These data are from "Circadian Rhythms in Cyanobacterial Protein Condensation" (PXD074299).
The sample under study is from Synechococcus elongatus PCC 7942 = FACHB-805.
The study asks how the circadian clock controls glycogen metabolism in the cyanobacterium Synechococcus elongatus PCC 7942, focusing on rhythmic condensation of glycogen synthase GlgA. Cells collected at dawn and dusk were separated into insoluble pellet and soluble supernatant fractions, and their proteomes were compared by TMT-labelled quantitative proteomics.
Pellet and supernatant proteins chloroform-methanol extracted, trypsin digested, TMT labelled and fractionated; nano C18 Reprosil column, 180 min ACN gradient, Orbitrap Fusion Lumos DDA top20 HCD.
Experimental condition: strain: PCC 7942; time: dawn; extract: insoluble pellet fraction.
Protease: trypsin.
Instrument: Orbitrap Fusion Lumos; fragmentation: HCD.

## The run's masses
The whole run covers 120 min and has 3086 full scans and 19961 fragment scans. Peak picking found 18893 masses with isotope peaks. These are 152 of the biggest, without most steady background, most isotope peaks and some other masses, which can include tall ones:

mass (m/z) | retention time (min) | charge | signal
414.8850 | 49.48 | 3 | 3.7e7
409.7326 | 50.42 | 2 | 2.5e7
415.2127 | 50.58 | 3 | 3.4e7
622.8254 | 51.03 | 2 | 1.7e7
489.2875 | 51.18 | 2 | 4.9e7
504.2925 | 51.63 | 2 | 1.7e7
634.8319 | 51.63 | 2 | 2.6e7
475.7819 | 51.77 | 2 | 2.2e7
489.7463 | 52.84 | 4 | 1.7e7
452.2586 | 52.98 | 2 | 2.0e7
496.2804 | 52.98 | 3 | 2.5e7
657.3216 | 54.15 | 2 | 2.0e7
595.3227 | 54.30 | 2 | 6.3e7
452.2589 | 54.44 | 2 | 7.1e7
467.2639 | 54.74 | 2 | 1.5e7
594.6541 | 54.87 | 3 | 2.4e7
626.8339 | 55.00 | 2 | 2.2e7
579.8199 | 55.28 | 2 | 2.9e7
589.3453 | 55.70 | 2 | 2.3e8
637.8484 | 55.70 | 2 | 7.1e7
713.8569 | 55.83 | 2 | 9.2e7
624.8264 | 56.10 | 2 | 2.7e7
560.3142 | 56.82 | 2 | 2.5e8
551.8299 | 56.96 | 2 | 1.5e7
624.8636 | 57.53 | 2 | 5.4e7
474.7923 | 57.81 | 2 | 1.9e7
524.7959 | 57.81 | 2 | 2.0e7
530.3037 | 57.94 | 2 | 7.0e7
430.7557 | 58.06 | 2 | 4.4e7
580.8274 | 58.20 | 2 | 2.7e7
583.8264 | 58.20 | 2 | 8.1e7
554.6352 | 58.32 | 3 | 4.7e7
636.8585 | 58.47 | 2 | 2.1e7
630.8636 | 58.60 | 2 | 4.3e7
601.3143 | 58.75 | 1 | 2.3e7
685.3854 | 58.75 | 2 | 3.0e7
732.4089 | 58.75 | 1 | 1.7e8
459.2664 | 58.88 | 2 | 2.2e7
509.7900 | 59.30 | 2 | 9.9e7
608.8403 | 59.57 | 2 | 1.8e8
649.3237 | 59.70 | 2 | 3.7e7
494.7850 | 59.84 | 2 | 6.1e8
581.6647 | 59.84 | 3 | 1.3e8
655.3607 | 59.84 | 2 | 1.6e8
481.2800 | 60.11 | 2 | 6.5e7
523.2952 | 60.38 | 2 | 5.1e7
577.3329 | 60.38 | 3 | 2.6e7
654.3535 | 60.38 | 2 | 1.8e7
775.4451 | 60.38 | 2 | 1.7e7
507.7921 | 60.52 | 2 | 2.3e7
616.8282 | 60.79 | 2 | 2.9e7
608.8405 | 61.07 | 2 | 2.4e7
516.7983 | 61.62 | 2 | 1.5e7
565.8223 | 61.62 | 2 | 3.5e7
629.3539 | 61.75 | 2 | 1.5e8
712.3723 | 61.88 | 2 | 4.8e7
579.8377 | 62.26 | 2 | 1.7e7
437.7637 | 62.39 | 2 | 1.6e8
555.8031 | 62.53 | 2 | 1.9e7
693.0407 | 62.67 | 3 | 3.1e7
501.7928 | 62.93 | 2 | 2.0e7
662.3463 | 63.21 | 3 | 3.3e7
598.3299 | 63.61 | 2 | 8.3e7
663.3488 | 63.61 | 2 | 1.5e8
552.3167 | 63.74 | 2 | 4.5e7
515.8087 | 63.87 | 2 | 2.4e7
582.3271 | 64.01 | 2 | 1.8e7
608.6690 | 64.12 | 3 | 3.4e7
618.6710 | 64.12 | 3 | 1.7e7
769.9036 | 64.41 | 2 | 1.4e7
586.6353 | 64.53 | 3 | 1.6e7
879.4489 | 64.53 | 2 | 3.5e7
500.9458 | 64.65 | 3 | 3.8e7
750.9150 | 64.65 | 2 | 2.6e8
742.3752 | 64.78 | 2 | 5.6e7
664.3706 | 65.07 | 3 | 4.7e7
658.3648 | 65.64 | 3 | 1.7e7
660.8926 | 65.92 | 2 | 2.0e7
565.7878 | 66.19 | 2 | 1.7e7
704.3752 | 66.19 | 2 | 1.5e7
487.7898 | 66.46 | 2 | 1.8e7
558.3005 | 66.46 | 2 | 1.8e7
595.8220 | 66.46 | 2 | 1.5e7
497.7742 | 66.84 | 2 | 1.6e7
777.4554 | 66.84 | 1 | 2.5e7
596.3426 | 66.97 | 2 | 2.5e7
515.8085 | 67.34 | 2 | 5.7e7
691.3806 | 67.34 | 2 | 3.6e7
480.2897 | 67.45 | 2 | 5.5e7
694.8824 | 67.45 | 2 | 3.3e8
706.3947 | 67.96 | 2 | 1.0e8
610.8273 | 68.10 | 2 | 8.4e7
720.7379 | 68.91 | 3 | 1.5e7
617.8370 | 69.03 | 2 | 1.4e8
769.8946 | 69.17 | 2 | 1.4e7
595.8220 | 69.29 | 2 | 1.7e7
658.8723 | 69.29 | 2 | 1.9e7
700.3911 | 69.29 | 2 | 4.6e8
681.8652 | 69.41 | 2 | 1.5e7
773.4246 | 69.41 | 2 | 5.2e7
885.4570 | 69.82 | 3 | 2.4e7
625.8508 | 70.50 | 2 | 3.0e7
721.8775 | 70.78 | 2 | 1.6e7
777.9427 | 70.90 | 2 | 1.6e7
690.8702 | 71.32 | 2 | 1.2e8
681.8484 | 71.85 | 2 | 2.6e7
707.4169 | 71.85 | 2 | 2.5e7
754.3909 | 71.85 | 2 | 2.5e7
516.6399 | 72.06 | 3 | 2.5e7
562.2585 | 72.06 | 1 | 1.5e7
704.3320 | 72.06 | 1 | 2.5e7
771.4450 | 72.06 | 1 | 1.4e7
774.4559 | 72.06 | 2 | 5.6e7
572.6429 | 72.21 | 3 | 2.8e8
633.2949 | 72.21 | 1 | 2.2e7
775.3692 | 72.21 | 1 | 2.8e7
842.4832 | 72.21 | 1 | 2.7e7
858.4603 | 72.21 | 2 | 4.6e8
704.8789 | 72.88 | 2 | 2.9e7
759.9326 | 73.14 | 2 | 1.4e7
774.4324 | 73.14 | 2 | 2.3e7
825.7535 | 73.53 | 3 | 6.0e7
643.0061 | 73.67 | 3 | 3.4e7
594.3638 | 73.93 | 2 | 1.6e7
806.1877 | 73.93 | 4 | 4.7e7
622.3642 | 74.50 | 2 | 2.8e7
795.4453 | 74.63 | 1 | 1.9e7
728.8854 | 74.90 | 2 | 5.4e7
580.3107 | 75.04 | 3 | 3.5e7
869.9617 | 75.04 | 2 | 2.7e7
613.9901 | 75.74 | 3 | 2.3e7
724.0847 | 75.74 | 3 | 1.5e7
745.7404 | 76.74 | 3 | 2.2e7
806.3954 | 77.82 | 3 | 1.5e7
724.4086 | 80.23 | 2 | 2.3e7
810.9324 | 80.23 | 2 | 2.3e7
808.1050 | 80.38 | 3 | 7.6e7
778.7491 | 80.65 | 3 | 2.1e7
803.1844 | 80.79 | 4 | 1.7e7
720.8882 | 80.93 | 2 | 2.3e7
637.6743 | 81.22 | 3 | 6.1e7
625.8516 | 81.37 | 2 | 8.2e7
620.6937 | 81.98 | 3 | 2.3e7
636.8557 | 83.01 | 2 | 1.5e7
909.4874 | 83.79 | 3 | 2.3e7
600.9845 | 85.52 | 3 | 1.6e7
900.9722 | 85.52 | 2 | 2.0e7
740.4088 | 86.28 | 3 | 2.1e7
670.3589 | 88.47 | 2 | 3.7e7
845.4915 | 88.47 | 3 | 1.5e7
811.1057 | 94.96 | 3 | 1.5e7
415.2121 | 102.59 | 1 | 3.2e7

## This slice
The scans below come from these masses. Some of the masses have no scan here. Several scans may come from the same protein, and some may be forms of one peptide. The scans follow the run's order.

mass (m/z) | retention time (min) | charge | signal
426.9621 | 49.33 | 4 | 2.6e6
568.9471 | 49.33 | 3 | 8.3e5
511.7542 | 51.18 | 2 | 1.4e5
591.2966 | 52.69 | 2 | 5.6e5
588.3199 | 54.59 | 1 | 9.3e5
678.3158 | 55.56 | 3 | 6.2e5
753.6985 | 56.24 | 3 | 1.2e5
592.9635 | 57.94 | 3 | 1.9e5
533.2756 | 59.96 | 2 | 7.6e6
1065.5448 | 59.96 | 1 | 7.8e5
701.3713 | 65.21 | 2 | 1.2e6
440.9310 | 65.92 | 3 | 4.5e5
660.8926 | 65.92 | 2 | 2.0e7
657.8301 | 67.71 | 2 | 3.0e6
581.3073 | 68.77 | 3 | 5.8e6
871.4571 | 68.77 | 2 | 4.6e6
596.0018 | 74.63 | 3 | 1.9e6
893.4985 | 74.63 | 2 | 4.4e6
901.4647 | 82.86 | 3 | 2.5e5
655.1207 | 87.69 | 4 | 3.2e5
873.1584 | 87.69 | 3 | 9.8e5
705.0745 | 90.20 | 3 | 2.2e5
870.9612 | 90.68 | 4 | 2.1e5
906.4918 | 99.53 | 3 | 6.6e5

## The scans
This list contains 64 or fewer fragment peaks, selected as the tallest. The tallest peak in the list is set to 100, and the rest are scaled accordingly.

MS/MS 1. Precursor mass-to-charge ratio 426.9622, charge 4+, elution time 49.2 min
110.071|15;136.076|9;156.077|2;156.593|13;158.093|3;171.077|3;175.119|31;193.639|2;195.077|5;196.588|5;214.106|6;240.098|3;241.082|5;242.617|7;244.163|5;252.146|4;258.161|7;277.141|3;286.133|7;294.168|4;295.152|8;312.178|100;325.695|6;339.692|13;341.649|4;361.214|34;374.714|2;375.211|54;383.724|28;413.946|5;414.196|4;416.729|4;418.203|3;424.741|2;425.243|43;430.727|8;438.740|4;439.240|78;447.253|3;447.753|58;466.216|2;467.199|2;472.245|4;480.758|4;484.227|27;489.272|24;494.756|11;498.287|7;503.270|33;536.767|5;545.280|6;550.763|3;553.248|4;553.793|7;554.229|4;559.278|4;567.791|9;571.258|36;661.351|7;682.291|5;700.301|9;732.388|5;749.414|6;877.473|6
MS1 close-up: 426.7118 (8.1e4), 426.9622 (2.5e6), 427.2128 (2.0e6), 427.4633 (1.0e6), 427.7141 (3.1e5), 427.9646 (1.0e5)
Fragment assignments: imm(H) (110.071) | imm(Y) (136.076) | y2^2 (156.593) | y1-17 (158.093) | y1 (175.119) | b1^2 (193.639) | y3^2 (214.106) | y4^2 (242.617) | b2^2 (258.161) | y5^2 (286.133) | y2-18 (294.168) | y2-17 (295.152) | y2 (312.178) | b3^2 (339.692) | y6-18^2 (341.649) | b4^2 (375.211) | b5-17^2 (430.727) | b5^2 (439.240) | y4-18 (466.216) | y4-17 (467.199) | y4 (484.227) | b6-17^2 (494.756) | b2-17 (498.287) | b6^2 (503.270) | y5-18 (553.248) | y5-17 (554.229) | b7-17^2 (559.278) | b7^2 (567.791) | y5 (571.258) | b3-17 (661.351) | y6-18 (682.291) | y6 (700.301) | b4-17 (732.388) | b4 (749.414) | b5 (877.473)
Candidates:
* [+229.1629]-REYAQQESGDHR (confident, 99%)
Source protein: Sodium-dependent bicarbonate transporter (Synpcc7942_1475, Q31N64)

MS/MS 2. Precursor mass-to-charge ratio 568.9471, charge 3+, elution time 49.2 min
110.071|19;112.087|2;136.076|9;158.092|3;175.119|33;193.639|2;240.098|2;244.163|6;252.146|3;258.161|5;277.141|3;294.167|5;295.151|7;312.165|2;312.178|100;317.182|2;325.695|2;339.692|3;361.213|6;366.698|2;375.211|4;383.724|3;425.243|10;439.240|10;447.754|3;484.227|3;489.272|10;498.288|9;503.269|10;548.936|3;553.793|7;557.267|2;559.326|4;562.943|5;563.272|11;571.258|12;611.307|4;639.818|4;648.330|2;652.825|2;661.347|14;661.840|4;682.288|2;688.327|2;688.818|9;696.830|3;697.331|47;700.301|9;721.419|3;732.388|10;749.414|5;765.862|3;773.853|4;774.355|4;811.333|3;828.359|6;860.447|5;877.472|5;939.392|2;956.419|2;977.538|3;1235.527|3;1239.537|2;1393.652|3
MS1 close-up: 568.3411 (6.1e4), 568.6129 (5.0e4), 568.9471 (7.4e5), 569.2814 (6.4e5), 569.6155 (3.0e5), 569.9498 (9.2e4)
The same neutral mass as scan 1, at another charge and at about the same time. Recurring here: that scan's b5, b5^2, b6^2, y1, y2, y4, y5 and y6.
Fragment assignments: imm(H) (110.071) | imm(R-17) (112.087) | imm(Y) (136.076) | y1-17 (158.092) | y1 (175.119) | b1^2 (193.639) | b2^2 (258.161) | y2-18 (294.167) | y2-17 (295.151) | y2 (312.178) | b3^2 (339.692) | b4-17^2 (366.698) | b4^2 (375.211) | b5^2 (439.240) | y4 (484.227) | b2-17 (498.288) | b6^2 (503.269) | p-18^3 (562.943) | p-17^3 (563.272) | y5 (571.258) | b8^2 (611.307) | b9^2 (639.818) | b3-17 (661.347) | y6-18 (682.288) | b10-18^2 (688.327) | b10-17^2 (688.818) | b10^2 (697.331) | y6 (700.301) | a4 (721.419) | b4-17 (732.388) | b4 (749.414) | b11^2 (765.862) | y7-17 (811.333) | y7 (828.359) | b5-17 (860.447) | b5 (877.472) | y8-17 (939.392) | y8 (956.419) | b10 (1393.652)
Candidates:
* [+229.1629]-REYAQQESGDHR (confident, 99%)
Source protein: Sodium-dependent bicarbonate transporter (Synpcc7942_1475, Q31N64)

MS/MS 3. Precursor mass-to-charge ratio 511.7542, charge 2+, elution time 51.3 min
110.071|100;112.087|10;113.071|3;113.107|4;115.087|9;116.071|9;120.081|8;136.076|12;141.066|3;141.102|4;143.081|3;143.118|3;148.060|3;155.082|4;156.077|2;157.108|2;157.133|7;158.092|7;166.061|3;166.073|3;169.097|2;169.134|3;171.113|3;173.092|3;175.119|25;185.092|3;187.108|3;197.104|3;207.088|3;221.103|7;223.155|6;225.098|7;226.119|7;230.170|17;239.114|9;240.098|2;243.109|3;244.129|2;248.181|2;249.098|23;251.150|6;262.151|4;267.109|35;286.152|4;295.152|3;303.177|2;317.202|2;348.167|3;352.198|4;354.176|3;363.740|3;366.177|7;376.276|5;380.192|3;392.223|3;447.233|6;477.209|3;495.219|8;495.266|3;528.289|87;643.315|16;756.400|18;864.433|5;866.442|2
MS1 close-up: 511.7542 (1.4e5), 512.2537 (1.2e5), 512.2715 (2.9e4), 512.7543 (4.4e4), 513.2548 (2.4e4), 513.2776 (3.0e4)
Fragment assignments: imm(H) (110.071) | imm(R-17) (112.087) | y1-18 (157.108) | y1-17 (158.092) | y1 (175.119) | HL-28 internal (223.155) | PQ internal (226.119) | a2 (239.114) | b2-18 (249.098) | HL internal (251.150) | b2 (267.109) | y2-17 (286.152) | y2 (303.177) | a3 (352.198) | PQQ internal (354.176) | HLD internal (366.177) | b3 (380.192) | y7^2 (447.233) | b4-18 (477.209) | b4 (495.219) | y4 (528.289) | y5 (643.315) | y6 (756.400)
Candidates:
* [+42.0106]-SHLDPQQR (confident, 99%)
Source protein: DUF3493 domain-containing protein (Synpcc7942_2018, Q31LM1)

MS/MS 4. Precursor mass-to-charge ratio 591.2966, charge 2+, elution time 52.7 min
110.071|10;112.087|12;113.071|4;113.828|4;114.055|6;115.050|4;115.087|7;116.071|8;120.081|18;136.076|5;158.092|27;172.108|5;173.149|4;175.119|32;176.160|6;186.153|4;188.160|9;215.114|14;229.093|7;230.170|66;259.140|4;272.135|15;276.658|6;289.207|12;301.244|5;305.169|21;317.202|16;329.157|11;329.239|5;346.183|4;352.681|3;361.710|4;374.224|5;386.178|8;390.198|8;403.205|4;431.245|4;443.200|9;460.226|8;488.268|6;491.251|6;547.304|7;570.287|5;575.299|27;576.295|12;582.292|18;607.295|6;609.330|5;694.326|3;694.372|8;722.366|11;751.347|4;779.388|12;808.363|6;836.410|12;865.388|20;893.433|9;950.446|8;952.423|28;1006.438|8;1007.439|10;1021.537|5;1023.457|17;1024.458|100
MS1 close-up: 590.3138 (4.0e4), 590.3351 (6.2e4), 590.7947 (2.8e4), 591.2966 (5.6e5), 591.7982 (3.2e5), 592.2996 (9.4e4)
Fragment assignments: imm(R-17) (112.087) | GG internal (115.050) | imm(F) (120.081) | y1-17 (158.092) | y1 (175.119) | y2-17 (215.114) | GGGG internal (229.093) | tag ion (230.170) | y3-17 (272.135) | a1 (289.207) | b1 (317.202) | y4-17 (329.157) | y4 (346.183) | b2 (374.224) | y5-17 (386.178) | y5 (403.205) | b3 (431.245) | y6-17 (443.200) | y6 (460.226) | b4 (488.268) | a5 (547.304) | b5 (575.299) | b5 iso1 (576.295) | p-18^2 (582.292) | y7 (607.295) | y8 (694.326) | a6 (694.372) | b6 (722.366) | y9 (751.347) | b7 (779.388) | y10 (808.363) | b8 (836.410) | y11 (865.388) | b9 (893.433) | b10 (950.446)
Candidates:
* [+229.1629]-SGGGSFGGGGGR (confident, 99%)
Source protein: RNA-binding region RNP-1 (Synpcc7942_0679, Q31QF8)

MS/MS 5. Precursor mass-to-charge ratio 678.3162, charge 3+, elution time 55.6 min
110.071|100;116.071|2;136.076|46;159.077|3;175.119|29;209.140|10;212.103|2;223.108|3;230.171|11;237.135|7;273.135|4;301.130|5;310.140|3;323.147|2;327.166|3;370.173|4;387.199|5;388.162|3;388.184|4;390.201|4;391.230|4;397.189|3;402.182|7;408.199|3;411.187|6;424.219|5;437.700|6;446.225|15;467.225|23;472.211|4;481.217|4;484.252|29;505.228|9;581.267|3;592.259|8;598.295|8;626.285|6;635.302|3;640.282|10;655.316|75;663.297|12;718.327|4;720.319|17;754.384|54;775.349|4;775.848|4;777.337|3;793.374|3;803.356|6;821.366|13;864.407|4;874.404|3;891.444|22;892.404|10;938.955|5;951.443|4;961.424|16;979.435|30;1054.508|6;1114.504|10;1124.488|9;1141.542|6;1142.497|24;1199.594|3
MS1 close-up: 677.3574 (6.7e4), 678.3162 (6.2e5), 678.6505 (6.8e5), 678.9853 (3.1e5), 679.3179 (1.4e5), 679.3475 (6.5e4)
Fragment assignments: imm(H) (110.071) | imm(Y) (136.076) | SA internal (159.077) | y1 (175.119) | HV-28 internal (209.140) | NP internal (212.103) | tag ion (230.171) | HV internal (237.135) | YH-28 internal (273.135) | YH internal (301.130) | PPD internal (310.140) | y3-17 (370.173) | y3 (387.199) | SYH internal (388.162) | b1 (390.201) | HVGN internal (408.199) | y8^2 (446.225) | y4-17 (467.225) | y4 (484.252) | b2 (505.228) | y5-17 (581.267) | b3 (592.259) | y5 (598.295) | a4 (635.302) | b10^2 (640.282) | y6 (655.316) | b4 (663.297) | b12^2 (718.327) | b5 (720.319) | y7 (754.384) | b13^2 (775.349) | b13^2 iso1 (775.848) | a6 (793.374) | b6-18 (803.356) | b6 (821.366) | a7 (864.407) | y8 (891.444) | b7 (892.404) | a8 (951.443) | b8-18 (961.424) | b8 (979.435) | y9 (1054.508) | a9 (1114.504) | b9-18 (1124.488) | y10 (1141.542) | b9 (1142.497)
Candidates:
* [+229.1629]-C[+57.0215]DSAGTASYHVGNPPDR (confident, 99%)
Source protein: protein-tyrosine-phosphatase (sek0007, Q8GMS9)

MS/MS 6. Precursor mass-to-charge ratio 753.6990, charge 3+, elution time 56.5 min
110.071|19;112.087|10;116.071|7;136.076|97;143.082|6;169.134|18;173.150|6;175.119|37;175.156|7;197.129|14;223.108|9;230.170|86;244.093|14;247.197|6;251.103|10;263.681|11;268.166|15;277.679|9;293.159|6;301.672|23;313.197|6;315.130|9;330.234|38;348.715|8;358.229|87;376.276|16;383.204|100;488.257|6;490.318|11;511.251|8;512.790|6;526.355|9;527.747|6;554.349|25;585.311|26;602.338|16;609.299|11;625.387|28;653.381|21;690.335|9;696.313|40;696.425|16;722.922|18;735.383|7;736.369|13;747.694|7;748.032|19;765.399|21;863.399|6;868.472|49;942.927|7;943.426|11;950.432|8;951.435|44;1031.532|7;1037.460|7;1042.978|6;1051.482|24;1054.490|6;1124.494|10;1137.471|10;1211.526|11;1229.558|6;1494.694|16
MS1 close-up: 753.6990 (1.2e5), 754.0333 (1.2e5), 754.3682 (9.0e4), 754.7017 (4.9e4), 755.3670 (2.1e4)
Fragment assignments: imm(R-17) (112.087) | imm(Y) (136.076) | AA internal (143.082) | PV-28 internal (169.134) | y1 (175.119) | PV internal (197.129) | YS-28 internal (223.108) | tag ion (230.170) | AGD internal (244.093) | YS internal (251.103) | PVA internal (268.166) | y5-17^2 (293.159) | y5^2 (301.672) | AAGD internal (315.130) | a1 (330.234) | b1 (358.229) | y6^2 (383.204) | y4-17 (488.257) | PVAAGD internal (511.251) | a3 (526.355) | y9^2 (527.747) | b3 (554.349) | y5-17 (585.311) | y5 (602.338) | b4 (625.387) | y12^2 (696.313) | b5 (696.425) | p-18^3 (747.694) | p-18^3 iso1 (748.032) | y6 (765.399) | y7-17 (863.399) | b7 (868.472) | y18-17^2 (942.927) | y18-17^2 iso1 (943.426) | y8-17 (950.432) | y18^2 (951.435) | b8 (1031.532) | y9-17 (1037.460) | y9 (1054.490) | y10-17 (1124.494) | y11-17 (1211.526) | b13 (1494.694)
Candidates:
* [+229.1629]-QPVAAGDYSSSSDYPSSRR (confident, 99%)
Source protein: Sodium-dependent bicarbonate transporter (Synpcc7942_1475, Q31N64)

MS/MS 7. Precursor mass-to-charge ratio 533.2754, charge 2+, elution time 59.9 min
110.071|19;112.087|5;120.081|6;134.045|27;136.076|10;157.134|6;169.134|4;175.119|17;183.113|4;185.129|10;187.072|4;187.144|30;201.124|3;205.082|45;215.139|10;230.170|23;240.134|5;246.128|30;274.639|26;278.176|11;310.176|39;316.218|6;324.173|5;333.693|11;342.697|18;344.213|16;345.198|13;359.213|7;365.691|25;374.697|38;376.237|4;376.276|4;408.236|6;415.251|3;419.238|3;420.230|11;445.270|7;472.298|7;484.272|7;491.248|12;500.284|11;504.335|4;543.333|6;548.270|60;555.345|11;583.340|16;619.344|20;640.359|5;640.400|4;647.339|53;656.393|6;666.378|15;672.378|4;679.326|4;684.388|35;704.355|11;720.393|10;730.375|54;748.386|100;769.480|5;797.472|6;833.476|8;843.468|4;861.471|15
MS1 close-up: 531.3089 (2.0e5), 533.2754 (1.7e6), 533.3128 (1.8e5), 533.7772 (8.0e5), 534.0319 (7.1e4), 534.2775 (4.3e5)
Fragment assignments: y1 (134.045) | IA-28 internal (157.134) | VT-18 internal (183.113) | IA internal (185.129) | y2-18 (187.072) | TI-28 internal (187.144) | VT internal (201.124) | y2 (205.082) | TI internal (215.139) | tag ion (230.170) | a1 (316.218) | b1 (344.213) | b3-64 (484.272) | b2 (491.248) | b3 (548.270) | b4-64 (583.340) | a4 (619.344) | b4 (647.339) | b5-64 (684.388) | a5 (720.393) | b5-18 (730.375) | b5 (748.386) | b6-64 (797.472) | a6 (833.476) | b6-18 (843.468) | b6 (861.471)
Candidates:
* [+229.1629]-NM[+15.9949]GVTIAD (confident, 99%)
Source protein: Large ribosomal subunit protein uL11 (rplK, Q31QK3)

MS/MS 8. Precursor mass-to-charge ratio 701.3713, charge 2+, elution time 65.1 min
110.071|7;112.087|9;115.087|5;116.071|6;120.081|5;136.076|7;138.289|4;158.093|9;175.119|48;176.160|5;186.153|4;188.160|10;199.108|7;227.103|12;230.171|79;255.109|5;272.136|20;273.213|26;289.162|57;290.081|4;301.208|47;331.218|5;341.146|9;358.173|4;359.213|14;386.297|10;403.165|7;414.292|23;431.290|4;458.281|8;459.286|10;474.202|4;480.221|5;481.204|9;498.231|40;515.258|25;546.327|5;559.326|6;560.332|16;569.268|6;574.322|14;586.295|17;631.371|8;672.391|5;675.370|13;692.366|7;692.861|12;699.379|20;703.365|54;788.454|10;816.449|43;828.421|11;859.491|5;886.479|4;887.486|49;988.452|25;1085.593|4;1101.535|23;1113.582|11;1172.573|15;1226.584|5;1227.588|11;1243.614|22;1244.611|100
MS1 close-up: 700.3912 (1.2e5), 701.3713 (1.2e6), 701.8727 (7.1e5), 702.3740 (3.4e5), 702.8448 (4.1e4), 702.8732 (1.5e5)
Fragment assignments: imm(R-17) (112.087) | y1-17 (158.093) | y1 (175.119) | PE-28 internal (199.108) | PE internal (227.103) | tag ion (230.171) | y2-17 (272.136) | a1 (273.213) | y2 (289.162) | C[+57.0215]E internal (290.081) | b1 (301.208) | PEN internal (341.146) | a2 (386.297) | LC[+57.0215]E internal (403.165) | b2 (414.292) | C[+57.0215]ELA internal (474.202) | y4-17 (498.231) | y4 (515.258) | a3 (546.327) | y5-17 (569.268) | b3 (574.322) | y5 (586.295) | a4 (675.370) | p-18^2 (692.366) | p-17^2 (692.861) | y6 (699.379) | b4 (703.365) | a5 (788.454) | b5 (816.449) | y7 (828.421) | a6 (859.491) | b6 (887.486) | y8 (988.452) | a8 (1085.593) | y9 (1101.535) | b8 (1113.582)
Candidates:
* [+229.1629]-ALC[+57.0215]ELAPENR (confident, 99%)
Source protein: Small ribosomal subunit protein uS9 (rpsI, Q31L34)

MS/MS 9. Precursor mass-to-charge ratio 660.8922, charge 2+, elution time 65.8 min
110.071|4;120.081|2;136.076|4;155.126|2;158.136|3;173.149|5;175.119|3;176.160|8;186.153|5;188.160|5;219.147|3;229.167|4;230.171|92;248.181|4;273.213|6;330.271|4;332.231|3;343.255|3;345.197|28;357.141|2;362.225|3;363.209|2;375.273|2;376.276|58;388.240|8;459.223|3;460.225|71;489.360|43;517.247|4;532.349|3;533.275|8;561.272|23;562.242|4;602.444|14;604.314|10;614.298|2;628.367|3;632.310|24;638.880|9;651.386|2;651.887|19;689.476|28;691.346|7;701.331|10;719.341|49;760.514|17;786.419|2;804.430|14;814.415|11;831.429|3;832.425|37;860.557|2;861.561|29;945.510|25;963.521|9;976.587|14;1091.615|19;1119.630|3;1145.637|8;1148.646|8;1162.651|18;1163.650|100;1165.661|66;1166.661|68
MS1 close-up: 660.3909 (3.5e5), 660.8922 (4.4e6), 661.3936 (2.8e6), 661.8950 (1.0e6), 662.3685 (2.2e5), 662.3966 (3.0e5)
Fragment assignments: tag ion (230.171) | b1 (345.197) | y1 (376.276) | b2 (460.225) | y2 (489.360) | a3 (533.275) | b3 (561.272) | y3 (602.444) | a4 (604.314) | b4-18 (614.298) | b4 (632.310) | p-18^2 (651.887) | y4 (689.476) | a5 (691.346) | b5-18 (701.331) | b5 (719.341) | y5 (760.514) | a6 (804.430) | b6-18 (814.415) | b6 (832.425) | y6 (861.561) | b7 (945.510) | y7 (976.587)
Candidates:
* [+229.1629]-DDTASILK[+229.1629] (confident, 99%)
Source protein: DUF3887 domain-containing protein (Synpcc7942_0593, Q31QP4)

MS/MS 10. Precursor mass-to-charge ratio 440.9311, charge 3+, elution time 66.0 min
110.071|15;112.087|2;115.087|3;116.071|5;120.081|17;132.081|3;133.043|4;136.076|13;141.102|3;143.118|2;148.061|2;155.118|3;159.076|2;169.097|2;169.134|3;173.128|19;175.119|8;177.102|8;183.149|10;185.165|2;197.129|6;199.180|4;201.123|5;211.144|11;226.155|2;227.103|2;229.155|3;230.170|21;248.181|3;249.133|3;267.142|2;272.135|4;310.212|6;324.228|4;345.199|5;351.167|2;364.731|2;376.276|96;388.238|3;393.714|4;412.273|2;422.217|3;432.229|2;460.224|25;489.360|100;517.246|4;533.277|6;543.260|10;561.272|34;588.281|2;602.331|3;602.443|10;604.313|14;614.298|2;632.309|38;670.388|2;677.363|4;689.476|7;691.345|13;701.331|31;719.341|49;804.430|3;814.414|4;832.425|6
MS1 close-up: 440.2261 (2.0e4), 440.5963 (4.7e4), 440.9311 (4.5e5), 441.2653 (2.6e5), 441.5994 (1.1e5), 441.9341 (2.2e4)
The same neutral mass as scan 9, in a different charge state and at about the same time. Recurring here: scan 9's b3, b4, b5, b6, y1, y2, y3 and y4.
Fragment assignments: AS internal (159.076) | SI-28 internal (173.128) | SI internal (201.123) | tag ion (230.170) | b1 (345.199) | y1 (376.276) | a2 (432.229) | b2 (460.224) | y2 (489.360) | a3 (533.277) | b3-18 (543.260) | b3 (561.272) | y3 (602.443) | a4 (604.313) | b4-18 (614.298) | b4 (632.309) | y4 (689.476) | a5 (691.345) | b5-18 (701.331) | b5 (719.341) | a6 (804.430) | b6-18 (814.414) | b6 (832.425)
Candidates:
* [+229.1629]-DDTASILK[+229.1629] (confident, 99%)
Source protein: DUF3887 domain-containing protein (Synpcc7942_0593, Q31QP4)

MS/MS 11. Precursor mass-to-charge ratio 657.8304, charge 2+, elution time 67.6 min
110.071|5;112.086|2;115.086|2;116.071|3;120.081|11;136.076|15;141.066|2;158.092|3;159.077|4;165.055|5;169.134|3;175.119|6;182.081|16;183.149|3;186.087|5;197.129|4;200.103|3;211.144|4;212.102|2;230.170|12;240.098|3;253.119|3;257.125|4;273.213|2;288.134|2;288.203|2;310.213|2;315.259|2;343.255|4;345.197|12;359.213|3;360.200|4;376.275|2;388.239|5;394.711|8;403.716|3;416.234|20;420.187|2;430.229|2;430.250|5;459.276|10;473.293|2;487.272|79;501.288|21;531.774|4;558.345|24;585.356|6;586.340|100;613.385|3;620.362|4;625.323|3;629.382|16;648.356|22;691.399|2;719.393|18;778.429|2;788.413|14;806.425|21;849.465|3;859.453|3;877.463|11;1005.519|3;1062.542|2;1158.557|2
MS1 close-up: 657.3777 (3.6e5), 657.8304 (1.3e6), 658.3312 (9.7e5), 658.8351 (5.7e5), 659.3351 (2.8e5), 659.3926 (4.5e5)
Fragment assignments: imm(F) (120.081) | imm(Y) (136.076) | y1 (182.081) | tag ion (230.170) | y2 (253.119) | AQG internal (257.125) | b1 (359.213) | y4-18 (420.187) | b2 (430.250) | a3 (473.293) | b3 (501.288) | a4 (620.362) | b4 (648.356) | a5 (691.399) | b5 (719.393) | a6 (778.429) | b6-18 (788.413) | b6 (806.425) | a7 (849.465) | b7-18 (859.453) | b7 (877.463) | b8 (1005.519) | b9 (1062.542)
Candidates:
* [+229.1629]-EAAFASAQGAY (confident, 99%)
Source protein: Sodium-dependent bicarbonate transporter (Synpcc7942_1475, Q31N64)

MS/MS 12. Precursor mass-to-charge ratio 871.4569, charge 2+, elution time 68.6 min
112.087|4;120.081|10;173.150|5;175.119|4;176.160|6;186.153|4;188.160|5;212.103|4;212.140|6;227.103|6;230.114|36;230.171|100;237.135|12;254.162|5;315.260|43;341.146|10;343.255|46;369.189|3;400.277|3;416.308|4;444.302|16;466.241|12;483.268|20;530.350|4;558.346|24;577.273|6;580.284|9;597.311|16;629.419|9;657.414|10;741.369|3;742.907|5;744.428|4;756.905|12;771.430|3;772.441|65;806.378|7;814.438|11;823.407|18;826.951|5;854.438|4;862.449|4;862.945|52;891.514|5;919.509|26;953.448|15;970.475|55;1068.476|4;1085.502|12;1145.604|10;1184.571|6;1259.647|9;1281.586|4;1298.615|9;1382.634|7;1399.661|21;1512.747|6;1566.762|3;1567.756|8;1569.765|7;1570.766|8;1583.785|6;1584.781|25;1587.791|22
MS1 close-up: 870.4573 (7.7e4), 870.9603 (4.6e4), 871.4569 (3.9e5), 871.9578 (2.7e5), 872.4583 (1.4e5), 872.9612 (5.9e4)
Fragment assignments: imm(R-17) (112.087) | imm(F) (120.081) | y2-18 (212.103) | PE internal (227.103) | y2 (230.114) | tag ion (230.171) | PR internal (254.162) | a1 (315.260) | PEN internal (341.146) | b1 (343.255) | y3-17 (369.189) | a2 (416.308) | b2 (444.302) | y4-17 (466.241) | y4 (483.268) | a3 (530.350) | b3 (558.346) | y5-17 (580.284) | y5 (597.311) | a4 (629.419) | b4 (657.414) | b11^2 (756.905) | b5 (772.441) | y7-17 (806.378) | y7 (823.407) | p-18^2 (862.449) | p-17^2 (862.945) | a6 (891.514) | b6 (919.509) | y8-17 (953.448) | y8 (970.475) | y9-17 (1068.476) | y9 (1085.502) | b8 (1145.604) | y10 (1184.571) | b9 (1259.647) | y11-17 (1281.586) | y11 (1298.615) | y12-17 (1382.634) | y12 (1399.661)
Candidates:
* [+229.1629]-ITNVDFPENPRPN (confident, 99%)
Source protein: DUF3887 domain-containing protein (Synpcc7942_0593, Q31QP4)

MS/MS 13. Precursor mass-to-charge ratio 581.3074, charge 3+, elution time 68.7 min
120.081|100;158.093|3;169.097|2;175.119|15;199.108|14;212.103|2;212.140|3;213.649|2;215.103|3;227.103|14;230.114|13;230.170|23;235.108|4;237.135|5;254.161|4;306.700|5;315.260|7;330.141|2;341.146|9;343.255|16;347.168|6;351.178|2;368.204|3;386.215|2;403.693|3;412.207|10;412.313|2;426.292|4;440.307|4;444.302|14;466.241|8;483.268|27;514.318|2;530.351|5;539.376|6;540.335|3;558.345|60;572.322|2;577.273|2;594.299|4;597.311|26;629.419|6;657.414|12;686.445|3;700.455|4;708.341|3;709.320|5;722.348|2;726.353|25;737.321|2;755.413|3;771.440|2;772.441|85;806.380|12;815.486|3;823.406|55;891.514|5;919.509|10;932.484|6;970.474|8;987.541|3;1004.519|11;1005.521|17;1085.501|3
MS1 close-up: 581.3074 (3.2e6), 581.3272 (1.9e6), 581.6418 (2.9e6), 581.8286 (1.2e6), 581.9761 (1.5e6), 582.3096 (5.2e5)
Same neutral mass as scan 12, at another charge and at about the same time. Recurring here: scan 12's b5, b6, y2, y4, y5, y7, y8 and y9.
Fragment assignments: imm(F) (120.081) | PE-28 internal (199.108) | y2-18 (212.103) | VD internal (215.103) | PE internal (227.103) | y2 (230.114) | tag ion (230.170) | PR internal (254.161) | a1 (315.260) | PEN internal (341.146) | b1 (343.255) | y3-18 (368.204) | y3 (386.215) | y7-17^2 (403.693) | y7^2 (412.207) | b2-18 (426.292) | b2 (444.302) | y4-17 (466.241) | y4 (483.268) | a3 (530.351) | b3-18 (540.335) | b3 (558.345) | PENPR internal (594.299) | y5 (597.311) | a4 (629.419) | b4 (657.414) | y6-18 (708.341) | y6 (726.353) | b5-17 (755.413) | b5 (772.441) | y7-17 (806.380) | y7 (823.406) | a6 (891.514) | b6 (919.509) | y8 (970.474) | y9 (1085.501)
Candidates:
* [+229.1629]-ITNVDFPENPRPN (confident, 99%)
Source protein: DUF3887 domain-containing protein (Synpcc7942_0593, Q31QP4)

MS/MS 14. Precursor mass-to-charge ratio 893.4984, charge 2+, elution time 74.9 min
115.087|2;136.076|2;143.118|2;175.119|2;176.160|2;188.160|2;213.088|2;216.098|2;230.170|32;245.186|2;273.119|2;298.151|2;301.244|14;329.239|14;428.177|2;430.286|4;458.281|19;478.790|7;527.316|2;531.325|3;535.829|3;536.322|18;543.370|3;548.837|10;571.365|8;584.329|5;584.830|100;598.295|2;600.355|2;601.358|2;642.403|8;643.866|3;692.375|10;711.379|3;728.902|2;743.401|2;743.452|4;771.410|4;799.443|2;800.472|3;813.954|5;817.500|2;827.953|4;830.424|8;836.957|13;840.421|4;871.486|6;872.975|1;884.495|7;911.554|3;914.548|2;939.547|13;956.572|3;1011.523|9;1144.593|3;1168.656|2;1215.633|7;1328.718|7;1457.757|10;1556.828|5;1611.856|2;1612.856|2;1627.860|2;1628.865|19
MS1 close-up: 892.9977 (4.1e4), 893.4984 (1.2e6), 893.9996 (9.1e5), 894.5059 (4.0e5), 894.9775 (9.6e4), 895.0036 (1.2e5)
Fragment assignments: PN[+0.9840] internal (213.088) | TN internal (216.098) | tag ion (230.170) | y2 (245.186) | NTG internal (273.119) | a1 (301.244) | b1 (329.239) | PN[+0.9840]TN internal (428.177) | a2 (430.286) | b2 (458.281) | b7^2 (478.790) | b8^2 (527.316) | a3 (543.370) | b3 (571.365) | b9^2 (584.830) | b4 (642.403) | b11^2 (692.375) | b5 (743.452) | b13^2 (771.410) | b6 (800.472) | b14^2 (827.953) | y8 (830.424) | p-18^2 (884.495) | b7-17 (939.547) | b7 (956.572) | y11 (1144.593) | b9 (1168.656) | y12 (1215.633) | y13 (1328.718) | y14 (1457.757)
Candidates:
* [+229.1629]-VELATGRPN[+0.9840]TNTGLL (fairly confident, 95%)
Source protein: Phycobilisome 7.8 kDa linker polypeptide, allophycocyanin-associated, core (apcC, P06114)

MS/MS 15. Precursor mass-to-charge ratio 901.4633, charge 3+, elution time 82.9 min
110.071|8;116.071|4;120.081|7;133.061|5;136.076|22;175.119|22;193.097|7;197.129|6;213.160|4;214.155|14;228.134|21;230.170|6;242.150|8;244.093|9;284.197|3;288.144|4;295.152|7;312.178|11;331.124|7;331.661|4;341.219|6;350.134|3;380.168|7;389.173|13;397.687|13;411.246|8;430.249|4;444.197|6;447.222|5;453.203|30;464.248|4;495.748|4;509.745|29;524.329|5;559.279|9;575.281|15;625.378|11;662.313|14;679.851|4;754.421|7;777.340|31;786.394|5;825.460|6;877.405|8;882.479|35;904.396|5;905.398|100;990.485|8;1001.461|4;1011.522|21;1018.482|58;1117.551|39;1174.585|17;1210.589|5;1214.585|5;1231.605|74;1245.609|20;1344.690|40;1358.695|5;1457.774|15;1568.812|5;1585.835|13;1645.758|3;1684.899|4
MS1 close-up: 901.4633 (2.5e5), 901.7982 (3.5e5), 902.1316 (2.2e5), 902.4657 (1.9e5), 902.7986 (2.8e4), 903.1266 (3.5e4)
Fragment assignments: imm(H) (110.071) | imm(Y) (136.076) | y1 (175.119) | IV internal (213.160) | QI-28 internal (214.155) | VQ internal (228.134) | tag ion (230.170) | QI internal (242.150) | DQ internal (244.093) | ILG internal (284.197) | y2-17 (295.152) | y2 (312.178) | QSD internal (331.124) | QIV internal (341.219) | GYE internal (350.134) | y3 (411.246) | b2 (447.222) | y4 (524.329) | b3 (575.281) | y5 (625.378) | b4 (662.313) | y6 (754.421) | b5 (777.340) | y7 (825.460) | a6 (877.405) | y8 (882.479) | b6 (905.398) | a7 (990.485) | b7-17 (1001.461) | y9 (1011.522) | b7 (1018.482) | b8 (1117.551) | y10 (1174.585) | y11-17 (1214.585) | y11 (1231.605) | b9 (1245.609) | y12 (1344.690) | b10 (1358.695) | y13 (1457.774) | y14-17 (1568.812) | y14 (1585.835) | y15 (1684.899)
Candidates:
* [+229.1629]-GC[+57.0215]QSDQIVQILGYEGAETIVHR (confident, 99%)
Source protein: Glutamate 5-kinase (proB, Q31L42)

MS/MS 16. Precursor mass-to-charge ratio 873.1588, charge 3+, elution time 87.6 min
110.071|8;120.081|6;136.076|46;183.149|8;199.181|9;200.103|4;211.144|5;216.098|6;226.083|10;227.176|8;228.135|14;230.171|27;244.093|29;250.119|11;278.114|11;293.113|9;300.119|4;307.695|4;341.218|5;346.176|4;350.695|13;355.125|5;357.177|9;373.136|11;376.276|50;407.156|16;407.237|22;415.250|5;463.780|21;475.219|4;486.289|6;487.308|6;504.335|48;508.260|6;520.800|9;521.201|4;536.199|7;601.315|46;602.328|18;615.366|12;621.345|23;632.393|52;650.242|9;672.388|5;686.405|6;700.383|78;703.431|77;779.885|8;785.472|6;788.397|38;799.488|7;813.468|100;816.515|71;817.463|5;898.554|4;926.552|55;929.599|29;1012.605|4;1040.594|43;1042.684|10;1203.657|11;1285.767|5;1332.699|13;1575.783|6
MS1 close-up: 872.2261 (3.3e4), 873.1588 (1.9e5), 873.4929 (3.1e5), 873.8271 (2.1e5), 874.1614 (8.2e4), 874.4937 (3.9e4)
Fragment assignments: imm(Y) (136.076) | LL-28 internal (199.181) | QA internal (200.103) | EN-28 internal (216.098) | EN-18 internal (226.083) | LL internal (227.176) | LN internal (228.135) | tag ion (230.171) | EN internal (244.093) | NY-28 internal (250.119) | NY internal (278.114) | YE internal (293.113) | LLN internal (341.218) | ENE-18 internal (355.125) | NEL internal (357.177) | ENE internal (373.136) | y1 (376.276) | NYE internal (407.156) | b2 (415.250) | b3 (486.289) | y2-17 (487.308) | y2 (504.335) | NYEN internal (521.201) | YENE internal (536.199) | b4 (601.315) | b4 iso1 (602.328) | y3-17 (615.366) | y3 (632.393) | a5 (672.388) | y4-17 (686.405) | b5 (700.383) | y4 (703.431) | a6 (785.472) | y5-17 (799.488) | b6 (813.468) | y5 (816.515) | a7 (898.554) | b7 (926.552) | y6 (929.599) | a8 (1012.605) | b8 (1040.594) | y7 (1042.684) | b9 (1203.657) | y9 (1285.767) | b10 (1332.699) | b12 (1575.783)
Candidates:
* [+229.1629]-GQADVLLNYENELILAQQK[+229.1629] (confident, 99%)
Source protein: Sulfate-binding protein (sbpA, P27366)

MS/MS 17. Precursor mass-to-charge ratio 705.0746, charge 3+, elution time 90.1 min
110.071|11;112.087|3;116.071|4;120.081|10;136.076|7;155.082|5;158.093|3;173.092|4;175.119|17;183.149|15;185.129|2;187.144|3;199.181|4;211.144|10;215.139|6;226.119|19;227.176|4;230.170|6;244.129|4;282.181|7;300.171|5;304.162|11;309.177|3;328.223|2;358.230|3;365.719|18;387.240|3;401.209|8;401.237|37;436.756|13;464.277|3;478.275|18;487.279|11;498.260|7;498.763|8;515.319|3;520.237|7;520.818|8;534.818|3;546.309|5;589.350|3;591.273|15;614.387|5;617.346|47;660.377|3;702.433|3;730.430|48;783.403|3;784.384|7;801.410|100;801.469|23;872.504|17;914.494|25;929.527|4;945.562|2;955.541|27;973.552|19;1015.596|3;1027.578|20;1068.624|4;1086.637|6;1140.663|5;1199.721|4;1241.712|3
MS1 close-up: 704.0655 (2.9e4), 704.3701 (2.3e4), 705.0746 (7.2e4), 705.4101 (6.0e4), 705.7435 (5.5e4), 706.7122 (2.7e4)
Fragment assignments: imm(R-17) (112.087) | TA-18 internal (155.082) | y1-17 (158.093) | TA internal (173.092) | y1 (175.119) | LP-28 internal (183.149) | AI internal (185.129) | TL-28 internal (187.144) | LL-28 internal (199.181) | LP internal (211.144) | TL internal (215.139) | AAT-18 internal (226.119) | LL internal (227.176) | tag ion (230.170) | AAT internal (244.129) | PLA internal (282.181) | y2 (304.162) | TLL internal (328.223) | b1 (358.230) | y7^2 (401.209) | PLASE internal (498.260) | y4 (520.237) | b3 (546.309) | a4 (589.350) | y5 (591.273) | b4 (617.346) | a5 (702.433) | b5 (730.430) | y7-18 (783.403) | y7-17 (784.384) | y7 (801.410) | b6 (801.469) | b7 (872.504) | y8 (914.494) | a8 (945.562) | b8-18 (955.541) | b8 (973.552) | y9 (1027.578) | b9-18 (1068.624) | b9 (1086.637) | y10 (1140.663) | b10 (1199.721) | y11 (1241.712)
Candidates:
* [+229.1629]-QSTAIAATLLLPLASEER (confident, 99%)
Source protein: DNA topoisomerase (ATP-hydrolyzing) (Synpcc7942_1694, Q31MJ5)

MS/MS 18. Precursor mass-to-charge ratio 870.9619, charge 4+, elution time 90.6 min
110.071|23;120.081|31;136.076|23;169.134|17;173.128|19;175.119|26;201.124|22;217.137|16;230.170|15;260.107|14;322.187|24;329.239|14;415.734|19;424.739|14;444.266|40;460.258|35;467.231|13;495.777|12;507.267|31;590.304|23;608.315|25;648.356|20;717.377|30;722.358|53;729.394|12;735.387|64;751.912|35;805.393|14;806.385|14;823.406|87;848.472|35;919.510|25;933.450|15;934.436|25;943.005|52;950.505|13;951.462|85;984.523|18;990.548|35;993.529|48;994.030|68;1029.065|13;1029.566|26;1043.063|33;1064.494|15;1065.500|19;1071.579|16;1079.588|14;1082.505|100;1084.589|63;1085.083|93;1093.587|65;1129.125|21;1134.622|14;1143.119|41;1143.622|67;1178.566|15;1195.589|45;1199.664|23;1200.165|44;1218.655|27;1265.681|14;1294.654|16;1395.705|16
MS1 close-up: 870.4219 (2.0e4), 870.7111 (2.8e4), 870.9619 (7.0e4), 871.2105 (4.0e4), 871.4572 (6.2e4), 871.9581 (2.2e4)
Fragment assignments: imm(F) (120.081) | SI-28 internal (173.128) | y1 (175.119) | SI internal (201.124) | tag ion (230.170) | MQ internal (260.107) | y2 (322.187) | b1 (329.239) | b2 (444.266) | y8-18^2 (467.231) | y4 (507.267) | y5-18 (590.304) | y5 (608.315) | b4 (648.356) | b5-18 (717.377) | y6 (722.358) | b5 (735.387) | b12^2 (751.912) | y7-18 (805.393) | y7-17 (806.385) | y7 (823.406) | b6 (848.472) | b7 (919.510) | y8-18 (933.450) | y8-17 (934.436) | b16^2 (943.005) | y8 (951.462) | b17-18^2 (984.523) | b8 (990.548) | b17^2 (993.529) | b17^2 iso1 (994.030) | b18^2 (1043.063) | y9-18 (1064.494) | y9-18 iso1 (1065.500) | y9 (1082.505) | b19-18^2 (1084.589) | b19-17^2 (1085.083) | b19^2 (1093.587) | b20^2 (1143.119) | b20^2 iso1 (1143.622) | y10-17 (1178.566) | y10 (1195.589) | b21^2 (1199.664) | b21^2 iso1 (1200.165) | b10 (1218.655) | y11 (1294.654) | y12 (1395.705)
Candidates:
* [+229.1629]-VN[+0.9840]GFSIAAIDQRPGLDTVTVLMQTNTGQFR isolated at M+1 (fairly confident, 90%)
Source protein: DUF3887 domain-containing protein (Synpcc7942_0593, Q31QP4)

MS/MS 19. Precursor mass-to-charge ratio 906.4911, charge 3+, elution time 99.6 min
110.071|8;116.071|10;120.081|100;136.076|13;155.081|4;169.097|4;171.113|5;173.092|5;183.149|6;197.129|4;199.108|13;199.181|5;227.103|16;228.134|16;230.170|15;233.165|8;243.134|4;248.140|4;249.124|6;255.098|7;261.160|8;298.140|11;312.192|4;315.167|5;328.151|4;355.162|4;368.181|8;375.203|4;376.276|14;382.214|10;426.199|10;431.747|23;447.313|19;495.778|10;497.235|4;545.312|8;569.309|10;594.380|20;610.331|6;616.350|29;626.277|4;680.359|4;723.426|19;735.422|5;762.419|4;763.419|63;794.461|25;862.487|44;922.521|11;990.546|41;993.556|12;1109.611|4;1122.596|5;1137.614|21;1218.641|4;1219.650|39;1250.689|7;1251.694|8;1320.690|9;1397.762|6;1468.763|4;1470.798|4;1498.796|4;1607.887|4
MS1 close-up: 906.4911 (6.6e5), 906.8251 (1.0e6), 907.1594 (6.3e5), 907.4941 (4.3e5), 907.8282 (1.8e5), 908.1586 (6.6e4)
Fragment assignments: imm(F) (120.081) | TP-28 internal (171.113) | TP internal (199.108) | PE internal (227.103) | VQ internal (228.134) | tag ion (230.170) | FL-28 internal (233.165) | FT internal (249.124) | FL internal (261.160) | PEA internal (298.140) | TPE internal (328.151) | FVQ internal (375.203) | y1 (376.276) | PEAQ internal (426.199) | y2 (447.313) | PEAQA internal (497.235) | b3 (545.312) | y3 (594.380) | y9^2 (610.331) | b4 (616.350) | PEAQAE internal (626.277) | y4 (723.426) | a5 (735.422) | b5 (763.419) | y5 (794.461) | b6 (862.487) | y6 (922.521) | b7 (990.546) | y7 (993.556) | a8 (1109.611) | y8 (1122.596) | b8 (1137.614) | y9 (1219.650) | b9 (1250.689) | b9 iso1 (1251.694) | y10 (1320.690) | b10 (1397.762)
Candidates:
* [+229.1629]-VSEAFVQFLFTPEAQAEFAK[+229.1629] (confident, 99%)
Source protein: Sulfate-binding protein (sbpA, P27366)

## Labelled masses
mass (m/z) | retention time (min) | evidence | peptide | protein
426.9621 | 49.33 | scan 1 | [+229.1629]-REYAQQESGDHR | Sodium-dependent bicarbonate transporter (Q31N64)
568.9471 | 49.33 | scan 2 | [+229.1629]-REYAQQESGDHR | Sodium-dependent bicarbonate transporter (Q31N64)
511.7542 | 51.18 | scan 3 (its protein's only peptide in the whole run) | [+42.0106]-SHLDPQQR | DUF3493 domain-containing protein (Q31LM1) (rests on one peptide)
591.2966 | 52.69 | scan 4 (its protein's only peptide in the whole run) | [+229.1629]-SGGGSFGGGGGR | RNA-binding region RNP-1 (Q31QF8) (rests on one peptide)
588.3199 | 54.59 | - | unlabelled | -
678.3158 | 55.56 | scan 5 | [+229.1629]-C[+57.0215]DSAGTASYHVGNPPDR | protein-tyrosine-phosphatase (Q8GMS9)
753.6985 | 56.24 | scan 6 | [+229.1629]-QPVAAGDYSSSSDYPSSRR | Sodium-dependent bicarbonate transporter (Q31N64)
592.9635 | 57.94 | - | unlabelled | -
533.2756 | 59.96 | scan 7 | [+229.1629]-NM[+15.9949]GVTIAD | rplK
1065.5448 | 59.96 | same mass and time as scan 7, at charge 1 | [+229.1629]-NM[+15.9949]GVTIAD | rplK
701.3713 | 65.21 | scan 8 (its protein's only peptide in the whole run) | [+229.1629]-ALC[+57.0215]ELAPENR | rpsI (rests on one peptide)
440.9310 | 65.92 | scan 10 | [+229.1629]-DDTASILK[+229.1629] | DUF3887 domain-containing protein (Q31QP4)
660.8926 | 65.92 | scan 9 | [+229.1629]-DDTASILK[+229.1629] | DUF3887 domain-containing protein (Q31QP4)
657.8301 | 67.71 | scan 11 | [+229.1629]-EAAFASAQGAY | Sodium-dependent bicarbonate transporter (Q31N64)
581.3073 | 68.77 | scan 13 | [+229.1629]-ITNVDFPENPRPN | DUF3887 domain-containing protein (Q31QP4)
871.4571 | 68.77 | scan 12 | [+229.1629]-ITNVDFPENPRPN | DUF3887 domain-containing protein (Q31QP4)
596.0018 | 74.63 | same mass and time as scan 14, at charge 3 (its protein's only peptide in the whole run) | [+229.1629]-VELATGRPN[+0.9840]TNTGLL | apcC (rests on one peptide)
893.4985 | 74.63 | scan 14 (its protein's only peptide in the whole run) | [+229.1629]-VELATGRPN[+0.9840]TNTGLL | apcC (rests on one peptide)
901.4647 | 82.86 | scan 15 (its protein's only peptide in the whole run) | [+229.1629]-GC[+57.0215]QSDQIVQILGYEGAETIVHR | proB (rests on one peptide)
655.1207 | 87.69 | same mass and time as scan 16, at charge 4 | [+229.1629]-GQADVLLNYENELILAQQK[+229.1629] | sbpA
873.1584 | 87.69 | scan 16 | [+229.1629]-GQADVLLNYENELILAQQK[+229.1629] | sbpA
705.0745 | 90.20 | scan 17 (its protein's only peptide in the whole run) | [+229.1629]-QSTAIAATLLLPLASEER | DNA topoisomerase (ATP-hydrolyzing) (Q31MJ5) (rests on one peptide)
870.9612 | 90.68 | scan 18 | [+229.1629]-VN[+0.9840]GFSIAAIDQRPGLDTVTVLMQTNTGQFR isolated at M+1 | DUF3887 domain-containing protein (Q31QP4)
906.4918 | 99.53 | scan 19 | [+229.1629]-VSEAFVQFLFTPEAQAEFAK[+229.1629] | sbpA

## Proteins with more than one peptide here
- Scans 1, 2, 6 and 11: 3 peptides of Sodium-dependent bicarbonate transporter (Synpcc7942_1475, Q31N64). These scans cover residues 166-176 and 179-208 of its 373 residues.
- Scans 9, 10, 12, 13 and 18: 3 peptides of DUF3887 domain-containing protein (Synpcc7942_0593, Q31QP4). These scans cover residues 59-66, 95-124 and 238-250 of its 250 residues.
- Scans 16 and 19: 2 peptides of Sulfate-binding protein (sbpA, P27366). These scans cover residues 221-239 and 273-292 of its 350 residues.